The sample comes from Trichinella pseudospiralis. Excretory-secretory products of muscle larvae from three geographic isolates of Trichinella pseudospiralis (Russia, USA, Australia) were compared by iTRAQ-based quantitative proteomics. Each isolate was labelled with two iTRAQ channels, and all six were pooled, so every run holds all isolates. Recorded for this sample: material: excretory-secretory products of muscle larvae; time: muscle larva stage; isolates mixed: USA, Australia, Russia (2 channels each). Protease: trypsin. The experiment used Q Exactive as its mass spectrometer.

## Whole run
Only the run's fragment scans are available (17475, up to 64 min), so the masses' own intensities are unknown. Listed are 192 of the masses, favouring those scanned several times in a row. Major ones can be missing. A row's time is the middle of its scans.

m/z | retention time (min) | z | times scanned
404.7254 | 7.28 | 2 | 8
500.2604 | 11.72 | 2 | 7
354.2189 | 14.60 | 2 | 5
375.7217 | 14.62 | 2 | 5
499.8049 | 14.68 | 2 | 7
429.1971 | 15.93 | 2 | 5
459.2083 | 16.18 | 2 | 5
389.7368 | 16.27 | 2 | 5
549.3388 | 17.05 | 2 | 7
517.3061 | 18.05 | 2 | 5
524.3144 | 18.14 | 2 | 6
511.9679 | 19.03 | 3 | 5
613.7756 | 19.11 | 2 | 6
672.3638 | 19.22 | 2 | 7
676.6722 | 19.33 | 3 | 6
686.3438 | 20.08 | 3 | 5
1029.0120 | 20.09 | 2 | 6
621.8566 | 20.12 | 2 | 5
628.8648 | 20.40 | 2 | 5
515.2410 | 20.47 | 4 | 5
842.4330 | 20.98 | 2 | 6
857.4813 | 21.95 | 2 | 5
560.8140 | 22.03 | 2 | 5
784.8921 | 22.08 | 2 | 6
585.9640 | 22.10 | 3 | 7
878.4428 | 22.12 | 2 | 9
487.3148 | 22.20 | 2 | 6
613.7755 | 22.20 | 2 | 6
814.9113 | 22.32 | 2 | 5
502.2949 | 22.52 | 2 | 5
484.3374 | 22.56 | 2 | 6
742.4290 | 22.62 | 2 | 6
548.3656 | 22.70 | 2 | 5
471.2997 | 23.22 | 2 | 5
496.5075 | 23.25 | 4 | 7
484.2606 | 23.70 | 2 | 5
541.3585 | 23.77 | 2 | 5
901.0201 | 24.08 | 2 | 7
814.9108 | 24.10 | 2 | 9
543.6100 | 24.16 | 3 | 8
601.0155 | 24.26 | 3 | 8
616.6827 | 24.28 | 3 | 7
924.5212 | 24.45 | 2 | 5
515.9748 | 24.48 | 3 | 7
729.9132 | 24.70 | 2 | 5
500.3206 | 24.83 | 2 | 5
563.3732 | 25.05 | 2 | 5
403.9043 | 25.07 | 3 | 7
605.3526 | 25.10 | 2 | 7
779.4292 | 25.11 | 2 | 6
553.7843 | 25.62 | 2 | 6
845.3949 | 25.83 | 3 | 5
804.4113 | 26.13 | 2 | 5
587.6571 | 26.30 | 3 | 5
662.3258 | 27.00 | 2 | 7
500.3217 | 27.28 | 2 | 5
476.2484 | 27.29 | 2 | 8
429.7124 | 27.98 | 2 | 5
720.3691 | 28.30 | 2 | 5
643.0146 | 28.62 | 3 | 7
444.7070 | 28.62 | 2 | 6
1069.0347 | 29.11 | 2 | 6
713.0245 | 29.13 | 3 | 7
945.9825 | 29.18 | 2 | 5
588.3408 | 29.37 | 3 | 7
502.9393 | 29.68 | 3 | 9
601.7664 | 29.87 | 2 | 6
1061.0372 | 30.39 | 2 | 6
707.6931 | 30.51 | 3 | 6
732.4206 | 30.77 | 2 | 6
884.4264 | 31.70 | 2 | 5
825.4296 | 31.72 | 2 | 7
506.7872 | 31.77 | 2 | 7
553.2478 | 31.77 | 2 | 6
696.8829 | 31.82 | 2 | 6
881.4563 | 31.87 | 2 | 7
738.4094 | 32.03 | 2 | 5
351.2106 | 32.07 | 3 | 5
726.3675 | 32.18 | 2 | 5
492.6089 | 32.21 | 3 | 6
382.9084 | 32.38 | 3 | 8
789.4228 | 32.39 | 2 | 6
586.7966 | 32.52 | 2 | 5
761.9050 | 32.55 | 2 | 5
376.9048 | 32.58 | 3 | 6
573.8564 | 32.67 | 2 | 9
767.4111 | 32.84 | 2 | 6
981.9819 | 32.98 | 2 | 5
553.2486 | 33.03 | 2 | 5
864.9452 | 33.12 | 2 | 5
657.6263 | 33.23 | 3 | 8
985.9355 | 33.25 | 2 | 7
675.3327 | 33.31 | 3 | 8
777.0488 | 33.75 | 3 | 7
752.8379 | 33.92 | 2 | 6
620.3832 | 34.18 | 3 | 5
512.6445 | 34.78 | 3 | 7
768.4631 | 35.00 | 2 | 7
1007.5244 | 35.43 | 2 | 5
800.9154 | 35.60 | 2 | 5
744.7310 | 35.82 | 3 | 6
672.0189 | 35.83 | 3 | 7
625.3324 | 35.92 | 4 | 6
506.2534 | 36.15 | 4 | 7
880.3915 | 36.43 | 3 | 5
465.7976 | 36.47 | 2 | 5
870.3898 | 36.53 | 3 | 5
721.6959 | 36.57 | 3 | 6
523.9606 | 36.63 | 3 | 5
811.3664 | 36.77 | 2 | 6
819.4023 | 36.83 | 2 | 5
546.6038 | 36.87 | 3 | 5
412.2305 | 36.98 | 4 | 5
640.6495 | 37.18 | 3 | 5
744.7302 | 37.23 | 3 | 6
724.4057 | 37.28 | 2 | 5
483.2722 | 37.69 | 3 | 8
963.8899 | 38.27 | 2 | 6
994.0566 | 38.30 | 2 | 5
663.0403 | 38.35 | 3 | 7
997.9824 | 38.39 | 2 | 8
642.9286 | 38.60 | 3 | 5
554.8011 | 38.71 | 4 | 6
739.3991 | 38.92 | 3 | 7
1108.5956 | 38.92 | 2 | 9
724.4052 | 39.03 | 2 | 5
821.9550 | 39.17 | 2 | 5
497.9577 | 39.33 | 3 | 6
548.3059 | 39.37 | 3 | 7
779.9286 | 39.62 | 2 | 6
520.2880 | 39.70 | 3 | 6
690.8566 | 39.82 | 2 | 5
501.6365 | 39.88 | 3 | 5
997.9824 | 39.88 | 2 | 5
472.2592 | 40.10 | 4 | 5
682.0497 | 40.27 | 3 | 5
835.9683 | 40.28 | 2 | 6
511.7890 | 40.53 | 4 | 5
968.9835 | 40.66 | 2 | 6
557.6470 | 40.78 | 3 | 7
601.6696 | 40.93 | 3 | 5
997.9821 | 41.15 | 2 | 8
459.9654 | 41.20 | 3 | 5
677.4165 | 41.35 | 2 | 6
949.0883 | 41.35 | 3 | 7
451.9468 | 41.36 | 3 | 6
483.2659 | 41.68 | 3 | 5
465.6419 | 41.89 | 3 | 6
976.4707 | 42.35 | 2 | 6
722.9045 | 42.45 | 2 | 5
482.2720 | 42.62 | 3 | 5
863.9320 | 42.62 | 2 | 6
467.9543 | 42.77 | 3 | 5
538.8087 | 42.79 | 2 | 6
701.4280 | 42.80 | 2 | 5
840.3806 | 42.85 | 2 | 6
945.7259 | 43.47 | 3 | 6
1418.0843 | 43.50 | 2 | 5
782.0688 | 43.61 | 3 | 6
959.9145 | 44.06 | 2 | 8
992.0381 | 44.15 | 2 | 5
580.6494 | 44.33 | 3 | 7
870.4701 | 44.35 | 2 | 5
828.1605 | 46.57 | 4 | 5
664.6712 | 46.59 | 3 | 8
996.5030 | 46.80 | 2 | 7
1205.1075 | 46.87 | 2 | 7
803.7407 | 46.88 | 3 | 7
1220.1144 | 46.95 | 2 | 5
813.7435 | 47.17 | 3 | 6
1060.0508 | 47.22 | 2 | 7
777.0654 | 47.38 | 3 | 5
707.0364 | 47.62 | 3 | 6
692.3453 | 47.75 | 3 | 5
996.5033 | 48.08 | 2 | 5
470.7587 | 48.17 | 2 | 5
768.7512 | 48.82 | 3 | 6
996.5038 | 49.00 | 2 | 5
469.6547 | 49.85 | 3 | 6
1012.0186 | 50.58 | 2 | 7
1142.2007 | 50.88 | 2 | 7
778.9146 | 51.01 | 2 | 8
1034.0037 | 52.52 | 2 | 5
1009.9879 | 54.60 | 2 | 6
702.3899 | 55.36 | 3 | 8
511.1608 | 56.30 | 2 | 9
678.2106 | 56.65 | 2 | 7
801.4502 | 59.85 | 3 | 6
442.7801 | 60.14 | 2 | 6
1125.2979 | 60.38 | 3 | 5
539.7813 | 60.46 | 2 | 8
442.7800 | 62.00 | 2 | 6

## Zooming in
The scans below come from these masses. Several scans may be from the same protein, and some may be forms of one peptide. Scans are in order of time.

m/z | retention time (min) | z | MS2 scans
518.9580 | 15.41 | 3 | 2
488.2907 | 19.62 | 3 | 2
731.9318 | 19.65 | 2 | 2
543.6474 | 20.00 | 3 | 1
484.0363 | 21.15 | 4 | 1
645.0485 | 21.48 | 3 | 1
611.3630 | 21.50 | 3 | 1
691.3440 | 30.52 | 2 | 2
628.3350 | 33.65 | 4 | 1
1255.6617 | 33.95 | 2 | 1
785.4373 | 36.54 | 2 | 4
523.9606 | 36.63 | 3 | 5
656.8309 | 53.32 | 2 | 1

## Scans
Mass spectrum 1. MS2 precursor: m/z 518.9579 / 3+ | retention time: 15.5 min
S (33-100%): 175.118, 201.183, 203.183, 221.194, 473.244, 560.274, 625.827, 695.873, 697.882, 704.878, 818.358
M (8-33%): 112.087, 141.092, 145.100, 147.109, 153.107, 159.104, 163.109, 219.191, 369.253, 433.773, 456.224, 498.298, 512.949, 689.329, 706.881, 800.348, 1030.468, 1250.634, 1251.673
Proposed peptides:
1. (itraq8)-K(itraq8)EESPSNR (85%)
Peaks accounted for:
ion	m/z
imm R-NH3	112.09
y(1)	175.12
b(1)(2+)	369.25
b(2)(2+)	433.77
y(4)-NH3	456.22
y(4)	473.24
b(3)(2+)	498.30
precursor-H2O(3+)	512.95
y(5)	560.27
y(6)	689.33
y(7)-H2O	800.35
y(7)	818.36

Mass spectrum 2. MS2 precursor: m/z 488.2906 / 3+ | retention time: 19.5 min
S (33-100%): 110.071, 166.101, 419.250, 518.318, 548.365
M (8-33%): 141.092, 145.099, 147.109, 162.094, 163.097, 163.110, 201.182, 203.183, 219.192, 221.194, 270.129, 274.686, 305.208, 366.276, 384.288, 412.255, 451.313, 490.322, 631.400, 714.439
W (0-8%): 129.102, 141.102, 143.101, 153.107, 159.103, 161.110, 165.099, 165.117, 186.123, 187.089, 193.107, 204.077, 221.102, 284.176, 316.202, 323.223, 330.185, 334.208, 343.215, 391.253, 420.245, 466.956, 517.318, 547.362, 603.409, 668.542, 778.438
Proposed peptides:
1. (itraq8)-NVIM(ox)HPK(itraq8) (99%)
Peaks accounted for:
ion	m/z
imm H	110.07
y(2)(2+)	274.69
intact tag	305.21
y(3)(2+)	343.22
a(1)	391.25
b(1)	419.25
y(1)	451.31
precursor-CH4SO(3+)	466.96
a(2)	490.32
b(2)	518.32
y(2)	548.37
a(3)	603.41
b(3)	631.40
b(4)-CH4SO	714.44
b(4)	778.44

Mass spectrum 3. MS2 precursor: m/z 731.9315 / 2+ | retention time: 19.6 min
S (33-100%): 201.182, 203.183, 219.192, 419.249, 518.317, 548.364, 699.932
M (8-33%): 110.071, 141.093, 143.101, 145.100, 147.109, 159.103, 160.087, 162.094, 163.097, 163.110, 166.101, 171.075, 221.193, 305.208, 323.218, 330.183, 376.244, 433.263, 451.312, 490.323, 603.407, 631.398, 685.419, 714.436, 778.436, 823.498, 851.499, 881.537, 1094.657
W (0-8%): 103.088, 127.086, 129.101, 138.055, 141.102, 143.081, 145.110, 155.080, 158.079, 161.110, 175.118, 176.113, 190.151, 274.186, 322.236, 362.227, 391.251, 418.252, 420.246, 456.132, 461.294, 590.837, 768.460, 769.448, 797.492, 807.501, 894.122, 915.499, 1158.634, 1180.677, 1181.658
The same neutral mass as scan 2, at another charge and at about the same time. Shared peaks include scan 2's b(1), b(2), b(3), b(4), y(1) and y(2).
Proposed peptides:
1. (itraq8)-NVIM(ox)HPK(itraq8) (99%)
Peaks accounted for:
ion	m/z
imm H	110.07
intact tag	305.21
a(1)	391.25
b(1)	419.25
y(1)	451.31
a(2)	490.32
b(2)	518.32
y(2)	548.36
a(3)	603.41
b(3)	631.40
y(3)	685.42
precursor-CH4SO(2+)	699.93
b(4)-CH4SO	714.44
y(4)-CH4SO	768.46
b(4)	778.44
y(5)-CH4SO	881.54
b(5)	915.50

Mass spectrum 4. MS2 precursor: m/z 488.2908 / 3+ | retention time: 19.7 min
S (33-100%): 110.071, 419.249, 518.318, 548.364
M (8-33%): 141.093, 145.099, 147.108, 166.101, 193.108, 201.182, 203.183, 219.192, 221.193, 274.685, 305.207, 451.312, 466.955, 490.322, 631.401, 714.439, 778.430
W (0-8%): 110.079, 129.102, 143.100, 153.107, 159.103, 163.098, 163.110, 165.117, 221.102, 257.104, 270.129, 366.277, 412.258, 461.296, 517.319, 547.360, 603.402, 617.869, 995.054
Same precursor as scan 2 and at about the same time. The peaks in common include scan 2's b(1), b(2), b(3), b(4), y(1), y(2) and y(2)(2+).
Proposed peptides:
1. (itraq8)-NVIM(ox)HPK(itraq8) (99%)
Peaks accounted for:
ion	m/z
imm H	110.07
y(2)(2+)	274.69
intact tag	305.21
b(1)	419.25
y(1)	451.31
precursor-CH4SO(3+)	466.96
a(2)	490.32
b(2)	518.32
y(2)	548.36
a(3)	603.40
b(3)	631.40
b(4)-CH4SO	714.44
b(4)	778.43

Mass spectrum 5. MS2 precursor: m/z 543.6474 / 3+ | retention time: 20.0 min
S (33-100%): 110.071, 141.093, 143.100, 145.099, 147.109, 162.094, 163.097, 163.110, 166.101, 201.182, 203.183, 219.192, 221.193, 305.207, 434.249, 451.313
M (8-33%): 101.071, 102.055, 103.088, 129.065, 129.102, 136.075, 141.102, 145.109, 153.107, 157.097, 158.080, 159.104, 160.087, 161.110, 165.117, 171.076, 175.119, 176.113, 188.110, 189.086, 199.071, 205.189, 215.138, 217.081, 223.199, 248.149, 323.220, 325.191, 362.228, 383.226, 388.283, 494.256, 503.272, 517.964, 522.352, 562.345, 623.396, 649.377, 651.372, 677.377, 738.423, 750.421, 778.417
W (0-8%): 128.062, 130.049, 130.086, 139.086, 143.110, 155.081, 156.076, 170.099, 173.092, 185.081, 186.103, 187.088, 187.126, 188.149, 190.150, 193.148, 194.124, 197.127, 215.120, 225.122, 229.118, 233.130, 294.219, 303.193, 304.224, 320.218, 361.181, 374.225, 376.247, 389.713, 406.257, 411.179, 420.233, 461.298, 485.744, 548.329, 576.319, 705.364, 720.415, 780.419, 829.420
Proposed peptides:
1. TDK(itraq8)ELDTAK(itraq8) (99%)
Peaks accounted for:
ion	m/z
imm E	102.06
a(2)	189.09
b(2)-H2O	199.07
b(2)	217.08
y(3)-H2O(2+)	303.19
intact tag	305.21
b(3)(2+)	325.19
b(4)(2+)	389.71
y(1)	451.31
y(2)	522.35
y(3)	623.40
b(3)	649.38
y(4)-H2O	720.42
y(4)	738.42
a(4)	750.42
b(4)	778.42

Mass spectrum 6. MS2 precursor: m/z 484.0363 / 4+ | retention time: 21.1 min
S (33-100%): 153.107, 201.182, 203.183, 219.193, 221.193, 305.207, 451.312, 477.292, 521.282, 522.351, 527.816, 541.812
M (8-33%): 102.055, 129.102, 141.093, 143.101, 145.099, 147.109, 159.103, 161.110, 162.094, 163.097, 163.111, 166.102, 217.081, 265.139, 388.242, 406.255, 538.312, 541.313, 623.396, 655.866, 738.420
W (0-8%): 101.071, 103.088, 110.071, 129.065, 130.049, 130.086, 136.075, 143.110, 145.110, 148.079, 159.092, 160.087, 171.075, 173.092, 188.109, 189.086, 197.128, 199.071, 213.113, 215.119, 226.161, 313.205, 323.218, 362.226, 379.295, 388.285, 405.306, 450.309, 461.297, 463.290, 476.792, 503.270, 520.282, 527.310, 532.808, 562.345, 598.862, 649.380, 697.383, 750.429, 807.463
Compared with scan 5, the neutral mass is about 304.20 Da heavier. The peaks in common include scan 5's y(1), y(2), y(3) and y(4). Moved by the same mass, divided by the ion's charge: that scan's b(2) to 521.28, b(3)(2+) to 477.29, b(4)(2+) to 541.81.
Proposed peptides:
1. (itraq8)-TDK(itraq8)ELDTAK(itraq8) (99%)
Peaks accounted for:
ion	m/z
imm E	102.06
y(1)(2+)	226.16
intact tag	305.21
b(1)	406.26
y(1)	451.31
b(3)(2+)	477.29
b(2)-H2O	503.27
b(2)	521.28
y(2)	522.35
b(4)-H2O(2+)	532.81
b(4)(2+)	541.81
y(3)	623.40
b(6)(2+)	655.87
b(7)-H2O(2+)	697.38
y(4)	738.42

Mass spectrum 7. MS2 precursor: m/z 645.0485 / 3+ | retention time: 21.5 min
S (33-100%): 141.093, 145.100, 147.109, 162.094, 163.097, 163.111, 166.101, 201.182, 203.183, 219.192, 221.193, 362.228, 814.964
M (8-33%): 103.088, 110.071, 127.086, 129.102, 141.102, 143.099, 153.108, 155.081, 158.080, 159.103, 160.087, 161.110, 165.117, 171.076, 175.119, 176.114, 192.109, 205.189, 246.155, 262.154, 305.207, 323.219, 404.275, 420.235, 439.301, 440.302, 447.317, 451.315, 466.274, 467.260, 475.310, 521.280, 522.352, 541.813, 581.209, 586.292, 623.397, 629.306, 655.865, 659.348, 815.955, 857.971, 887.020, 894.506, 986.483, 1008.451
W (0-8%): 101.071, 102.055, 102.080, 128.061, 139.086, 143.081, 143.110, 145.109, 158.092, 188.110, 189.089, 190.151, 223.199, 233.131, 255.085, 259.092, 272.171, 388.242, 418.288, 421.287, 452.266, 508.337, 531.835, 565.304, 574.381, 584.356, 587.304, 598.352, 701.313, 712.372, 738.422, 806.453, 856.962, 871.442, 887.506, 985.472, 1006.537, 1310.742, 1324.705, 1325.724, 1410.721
Same neutral mass as scan 6, in a different charge state and at about the same time. The peaks in common include scan 6's b(2), b(4)(2+), b(6)(2+), y(1), y(2), y(3) and y(4).
Proposed peptides:
1. (itraq8)-TDK(itraq8)ELDTAK(itraq8) (90%)
Peaks accounted for:
ion	m/z
imm E	102.06
intact tag	305.21
y(1)	451.32
b(2)	521.28
y(2)	522.35
b(4)(2+)	541.81
b(5)(2+)	598.35
y(3)	623.40
b(6)(2+)	655.87
y(4)	738.42
b(6)	1310.74

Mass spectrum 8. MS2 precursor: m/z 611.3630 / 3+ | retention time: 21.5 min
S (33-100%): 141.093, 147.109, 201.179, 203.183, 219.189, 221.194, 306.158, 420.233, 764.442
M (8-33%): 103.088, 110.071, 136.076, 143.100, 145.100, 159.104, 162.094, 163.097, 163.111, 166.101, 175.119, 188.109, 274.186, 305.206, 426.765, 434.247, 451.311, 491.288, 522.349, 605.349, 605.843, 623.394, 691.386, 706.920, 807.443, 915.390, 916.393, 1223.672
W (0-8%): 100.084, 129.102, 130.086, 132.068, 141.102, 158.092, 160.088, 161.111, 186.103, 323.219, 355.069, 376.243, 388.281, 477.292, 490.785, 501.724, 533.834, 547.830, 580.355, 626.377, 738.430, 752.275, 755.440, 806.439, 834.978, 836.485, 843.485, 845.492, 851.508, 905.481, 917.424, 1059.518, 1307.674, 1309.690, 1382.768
Against scan 6, this peptide measures about 101.05 Da lighter. The peaks in common include that scan's y(1), y(2), y(3) and y(4). Moved by the same mass, divided by the ion's charge: scan 6's b(2) to 420.23 (b(1) here), b(3)(2+) to 426.77 (b(2)(2+) here), b(4)(2+) to 491.29 (b(3)(2+) here), b(6)(2+) to 605.35 (b(5)(2+) here).
Proposed peptides:
1. (itraq8)-DK(itraq8)ELDTAK(itraq8) (99%)
Peaks accounted for:
ion	m/z
intact tag	305.21
b(1)	420.23
b(2)(2+)	426.77
y(1)	451.31
y(6)(2+)	490.79
b(3)(2+)	491.29
y(2)	522.35
b(4)(2+)	547.83
b(5)(2+)	605.35
y(3)	623.39
b(7)(2+)	691.39
y(7)(2+)	706.92
y(4)	738.43
y(5)	851.51

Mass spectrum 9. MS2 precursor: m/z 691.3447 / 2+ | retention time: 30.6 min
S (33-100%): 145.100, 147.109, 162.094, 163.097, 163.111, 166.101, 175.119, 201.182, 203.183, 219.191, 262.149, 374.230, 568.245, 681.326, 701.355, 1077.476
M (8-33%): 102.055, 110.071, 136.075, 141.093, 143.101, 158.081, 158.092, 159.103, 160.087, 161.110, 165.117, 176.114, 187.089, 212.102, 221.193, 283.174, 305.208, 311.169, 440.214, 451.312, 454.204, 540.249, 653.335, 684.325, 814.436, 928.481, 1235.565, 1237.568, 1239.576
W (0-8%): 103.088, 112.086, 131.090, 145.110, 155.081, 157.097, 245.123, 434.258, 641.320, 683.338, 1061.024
Proposed peptides:
1. (itraq8)-C(mmts)NLPGGVESR (98%)
Peaks accounted for:
ion	m/z
imm E	102.06
imm R-NH3	112.09
y(1)-NH3	158.09
y(1)	175.12
PGG internal	212.10
y(2)-NH3	245.12
y(2)	262.15
intact tag	305.21
PGGV internal	311.17
PGGVE internal	440.21
b(1)	454.20
a(2)	540.25
b(2)	568.25
a(3)	653.34
b(3)	681.33
y(7)-H2O	683.34
y(7)-NH3	684.33
y(7)	701.36
y(8)	814.44
y(9)	928.48

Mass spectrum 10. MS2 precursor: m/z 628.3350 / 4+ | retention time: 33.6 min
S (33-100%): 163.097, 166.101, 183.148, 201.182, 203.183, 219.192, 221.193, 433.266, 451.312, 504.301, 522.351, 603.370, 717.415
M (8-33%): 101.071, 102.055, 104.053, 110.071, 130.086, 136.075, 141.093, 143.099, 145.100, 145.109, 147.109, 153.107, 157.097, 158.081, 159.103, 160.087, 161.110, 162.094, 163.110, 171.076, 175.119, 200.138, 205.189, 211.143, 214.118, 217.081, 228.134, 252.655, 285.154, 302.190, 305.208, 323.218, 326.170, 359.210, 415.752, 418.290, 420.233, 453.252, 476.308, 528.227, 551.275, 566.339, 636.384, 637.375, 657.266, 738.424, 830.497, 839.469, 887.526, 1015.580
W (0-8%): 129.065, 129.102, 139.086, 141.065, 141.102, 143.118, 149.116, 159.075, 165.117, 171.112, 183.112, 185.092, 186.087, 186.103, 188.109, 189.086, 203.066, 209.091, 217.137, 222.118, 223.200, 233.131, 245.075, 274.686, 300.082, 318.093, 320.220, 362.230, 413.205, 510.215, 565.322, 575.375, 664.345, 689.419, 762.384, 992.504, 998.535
Proposed peptides:
1. (itraq8)-QAVNLGQPLDSDETTDAK(itraq8) (99%)
Peaks accounted for:
ion	m/z
imm Q	101.07
imm E	102.06
AVN internal	285.15
DSD-H2O internal	300.08
intact tag	305.21
DSD internal	318.09
PLD internal	326.17
y(5)(2+)	420.23
b(1)	433.27
y(1)	451.31
a(2)	476.31
b(2)	504.30
y(2)	522.35
PLDSD internal	528.23
a(3)	575.38
b(3)	603.37
y(3)	637.38
PLDSDE internal	657.27
a(4)	689.42
b(4)	717.42
y(4)	738.42
b(5)	830.50
y(5)	839.47
b(6)	887.53
b(7)-NH3	998.54
b(7)	1015.58

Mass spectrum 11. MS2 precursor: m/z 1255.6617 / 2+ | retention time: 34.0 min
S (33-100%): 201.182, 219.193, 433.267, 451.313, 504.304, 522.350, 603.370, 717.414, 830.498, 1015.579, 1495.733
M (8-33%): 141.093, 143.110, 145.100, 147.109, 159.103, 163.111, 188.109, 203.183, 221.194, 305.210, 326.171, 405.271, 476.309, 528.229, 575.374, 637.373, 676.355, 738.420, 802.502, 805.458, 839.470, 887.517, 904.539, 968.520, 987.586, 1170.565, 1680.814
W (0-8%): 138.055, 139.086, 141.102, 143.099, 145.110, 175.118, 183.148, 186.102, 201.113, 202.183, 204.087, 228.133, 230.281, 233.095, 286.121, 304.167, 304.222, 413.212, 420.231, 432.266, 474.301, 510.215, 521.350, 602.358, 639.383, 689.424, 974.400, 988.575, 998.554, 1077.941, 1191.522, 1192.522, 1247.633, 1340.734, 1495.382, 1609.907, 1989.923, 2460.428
Same neutral mass as scan 10, in a different charge state and at about the same time. The peaks in common include that scan's b(5), b(6), b(7), y(1), y(2), y(3), y(4) and y(5).
Proposed peptides:
1. (itraq8)-QAVNLGQPLDSDETTDAK(itraq8) (99%)
Peaks accounted for:
ion	m/z
NL internal	228.13
intact tag	305.21
a(1)	405.27
NLGQ internal	413.21
b(1)	433.27
y(1)	451.31
a(2)	476.31
b(2)	504.30
y(2)	522.35
PLDSD internal	528.23
a(3)	575.37
b(3)	603.37
y(3)	637.37
b(4)	717.41
y(4)	738.42
a(5)	802.50
b(5)	830.50
y(5)	839.47
b(6)	887.52
y(6)	968.52
b(7)-NH3	998.55
b(7)	1015.58
y(8)	1170.57
b(10)	1340.73
y(11)	1495.73
y(13)	1680.81

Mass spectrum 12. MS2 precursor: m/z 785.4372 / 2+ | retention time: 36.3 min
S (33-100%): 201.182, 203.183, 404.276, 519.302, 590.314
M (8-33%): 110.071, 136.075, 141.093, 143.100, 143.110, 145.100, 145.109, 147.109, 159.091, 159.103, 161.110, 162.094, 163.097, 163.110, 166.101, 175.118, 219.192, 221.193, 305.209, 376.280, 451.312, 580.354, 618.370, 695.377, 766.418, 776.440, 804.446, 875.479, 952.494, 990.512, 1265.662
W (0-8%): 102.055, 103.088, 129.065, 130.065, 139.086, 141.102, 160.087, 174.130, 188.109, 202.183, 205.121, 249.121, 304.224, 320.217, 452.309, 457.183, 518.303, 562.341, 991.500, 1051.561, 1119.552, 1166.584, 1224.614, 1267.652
Proposed peptides:
1. (itraq8)-VDVWADEK(itraq8) (99%)
Peaks accounted for:
ion	m/z
imm E	102.06
imm W	159.09
intact tag	305.21
a(1)	376.28
b(1)	404.28
y(1)	451.31
b(2)	519.30
y(2)-H2O	562.34
y(2)	580.35
b(3)	618.37
y(3)	695.38
y(4)	766.42
b(4)	804.45
b(5)	875.48
y(5)	952.49
b(6)	990.51
y(6)	1051.56
b(7)	1119.55
y(7)	1166.58

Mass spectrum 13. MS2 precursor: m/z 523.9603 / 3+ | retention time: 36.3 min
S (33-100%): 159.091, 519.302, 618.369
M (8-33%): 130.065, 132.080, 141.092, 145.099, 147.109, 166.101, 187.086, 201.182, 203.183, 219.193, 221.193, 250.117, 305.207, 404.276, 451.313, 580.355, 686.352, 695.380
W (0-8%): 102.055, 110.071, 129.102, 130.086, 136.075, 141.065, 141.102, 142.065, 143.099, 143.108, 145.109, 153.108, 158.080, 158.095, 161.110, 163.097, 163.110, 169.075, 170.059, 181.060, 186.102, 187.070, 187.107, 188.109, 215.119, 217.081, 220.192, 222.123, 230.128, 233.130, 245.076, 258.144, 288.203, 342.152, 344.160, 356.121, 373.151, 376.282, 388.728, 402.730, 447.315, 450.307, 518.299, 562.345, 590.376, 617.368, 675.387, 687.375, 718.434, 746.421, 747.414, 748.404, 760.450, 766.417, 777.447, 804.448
Same neutral mass as scan 12, in a different charge state and at about the same time. Shared peaks include that scan's b(1), b(2), b(3), b(4), y(1), y(2), y(3) and y(4).
Proposed peptides:
1. (itraq8)-VDVWADEK(itraq8) (99%)
Peaks accounted for:
ion	m/z
imm E	102.06
imm W	159.09
AD internal	187.07
DE-CO internal	217.08
DE internal	245.08
intact tag	305.21
a(1)	376.28
b(1)	404.28
y(1)	451.31
b(2)	519.30
y(2)-H2O	562.35
y(2)	580.36
a(3)	590.38
b(3)	618.37
y(3)	695.38
y(4)-H2O	748.40
y(4)	766.42
b(4)	804.45

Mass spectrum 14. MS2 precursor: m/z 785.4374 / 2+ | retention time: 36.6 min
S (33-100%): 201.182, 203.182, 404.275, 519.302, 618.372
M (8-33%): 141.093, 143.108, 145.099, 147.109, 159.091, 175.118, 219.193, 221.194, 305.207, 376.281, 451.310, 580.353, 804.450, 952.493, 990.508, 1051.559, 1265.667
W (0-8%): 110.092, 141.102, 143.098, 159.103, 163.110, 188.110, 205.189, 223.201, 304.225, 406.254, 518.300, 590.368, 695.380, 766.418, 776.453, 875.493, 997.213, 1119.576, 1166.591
The same precursor as scan 12 and at about the same time. Recurring here: that scan's b(6), y(1), y(2), y(3), y(4), y(5), y(6) and y(7).
Proposed peptides:
1. (itraq8)-VDVWADEK(itraq8) (99%)
Peaks accounted for:
ion	m/z
imm W	159.09
intact tag	305.21
a(1)	376.28
b(1)	404.28
y(1)	451.31
b(2)	519.30
y(2)	580.35
a(3)	590.37
b(3)	618.37
y(3)	695.38
y(4)	766.42
a(4)	776.45
b(4)	804.45
b(5)	875.49
y(5)	952.49
b(6)	990.51
y(6)	1051.56
y(7)	1166.59

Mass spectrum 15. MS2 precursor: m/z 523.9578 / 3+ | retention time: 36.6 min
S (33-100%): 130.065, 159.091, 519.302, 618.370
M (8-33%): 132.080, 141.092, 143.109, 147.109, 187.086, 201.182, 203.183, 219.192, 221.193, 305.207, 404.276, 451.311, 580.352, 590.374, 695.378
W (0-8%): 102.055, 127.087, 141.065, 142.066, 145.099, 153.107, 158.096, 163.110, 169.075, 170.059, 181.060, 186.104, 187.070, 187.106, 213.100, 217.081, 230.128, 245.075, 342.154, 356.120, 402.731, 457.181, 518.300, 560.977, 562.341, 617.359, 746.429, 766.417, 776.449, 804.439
The same precursor as scan 13 and at about the same time. Recurring here: that scan's b(1), b(2), b(3), b(4), y(1), y(2), y(3) and y(4).
Proposed peptides:
1. (itraq8)-VDVWADEK(itraq8) (90%)
Peaks accounted for:
ion	m/z
imm E	102.06
imm W	159.09
AD internal	187.07
DE-CO internal	217.08
DE internal	245.08
intact tag	305.21
b(1)	404.28
y(1)	451.31
b(2)	519.30
y(2)-H2O	562.34
y(2)	580.35
a(3)	590.37
b(3)	618.37
y(3)	695.38
y(4)	766.42
a(4)	776.45
b(4)	804.44

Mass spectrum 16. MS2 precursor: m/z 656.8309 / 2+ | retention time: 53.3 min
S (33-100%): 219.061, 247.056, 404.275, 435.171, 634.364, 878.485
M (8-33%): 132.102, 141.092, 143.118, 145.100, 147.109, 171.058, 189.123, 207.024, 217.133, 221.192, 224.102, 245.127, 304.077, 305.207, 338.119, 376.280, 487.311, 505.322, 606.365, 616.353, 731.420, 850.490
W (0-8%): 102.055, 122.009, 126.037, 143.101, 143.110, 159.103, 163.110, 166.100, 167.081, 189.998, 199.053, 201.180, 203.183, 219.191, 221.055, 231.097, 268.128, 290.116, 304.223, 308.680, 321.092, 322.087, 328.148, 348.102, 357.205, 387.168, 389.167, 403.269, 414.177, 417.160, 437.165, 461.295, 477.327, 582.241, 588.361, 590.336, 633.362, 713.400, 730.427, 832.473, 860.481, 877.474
Proposed peptides:
1. (itraq8)-VTEPFPC(mmts)GL (99%)
Peaks accounted for:
ion	m/z
imm E	102.06
y(1)	132.10
y(2)	189.12
C(mmts)G internal	207.02
PF-CO internal	217.13
PC(mmts)-CO internal	219.06
TE internal	231.10
PF internal	245.13
PC(mmts) internal	247.06
PC(mmts)G internal	304.08
TEP internal	328.15
y(3)	338.12
a(1)	376.28
b(1)	404.28
y(4)-H2O	417.16
y(4)	435.17
a(2)	477.33
b(2)-H2O	487.31
b(2)	505.32
y(5)	582.24
a(3)	606.37
b(3)-H2O	616.35
b(3)	634.36
b(4)-H2O	713.40
b(4)	731.42
a(5)	850.49
b(5)-H2O	860.48
b(5)	878.49

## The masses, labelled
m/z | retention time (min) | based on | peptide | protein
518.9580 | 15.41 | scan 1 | (itraq8)-K(itraq8)EESPSNR | Tmprss9
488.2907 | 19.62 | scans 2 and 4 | (itraq8)-NVIM(ox)HPK(itraq8) | Tmprss9
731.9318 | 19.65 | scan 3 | (itraq8)-NVIM(ox)HPK(itraq8) | Tmprss9
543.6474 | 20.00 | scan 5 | TDK(itraq8)ELDTAK(itraq8) | Tmprss9
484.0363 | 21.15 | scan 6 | (itraq8)-TDK(itraq8)ELDTAK(itraq8) | Tmprss9
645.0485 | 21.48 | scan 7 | (itraq8)-TDK(itraq8)ELDTAK(itraq8) | Tmprss9
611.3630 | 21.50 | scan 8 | (itraq8)-DK(itraq8)ELDTAK(itraq8) | Tmprss9
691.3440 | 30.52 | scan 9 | (itraq8)-C(mmts)NLPGGVESR | Tmprss9
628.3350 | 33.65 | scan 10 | (itraq8)-QAVNLGQPLDSDETTDAK(itraq8) | Tmprss9
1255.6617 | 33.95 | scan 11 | (itraq8)-QAVNLGQPLDSDETTDAK(itraq8) | Tmprss9
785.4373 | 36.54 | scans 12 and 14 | (itraq8)-VDVWADEK(itraq8) | Tmprss9
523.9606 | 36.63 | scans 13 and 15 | (itraq8)-VDVWADEK(itraq8) | Tmprss9
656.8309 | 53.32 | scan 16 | (itraq8)-VTEPFPC(mmts)GL | Tmprss9

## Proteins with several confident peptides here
- Scans 1, 2, 3, 4, 5, 6, 7, 8, 9, 10, 11, 12, 13, 14, 15 and 16: 8 peptides of Transmembrane protease serine 9 (Tmprss9, A0A0V0Y9R9). These scans cover residues 209-218, 282-290, 297-314, 319-327, 334-341, 431-437 and 479-486 of its 689 residues.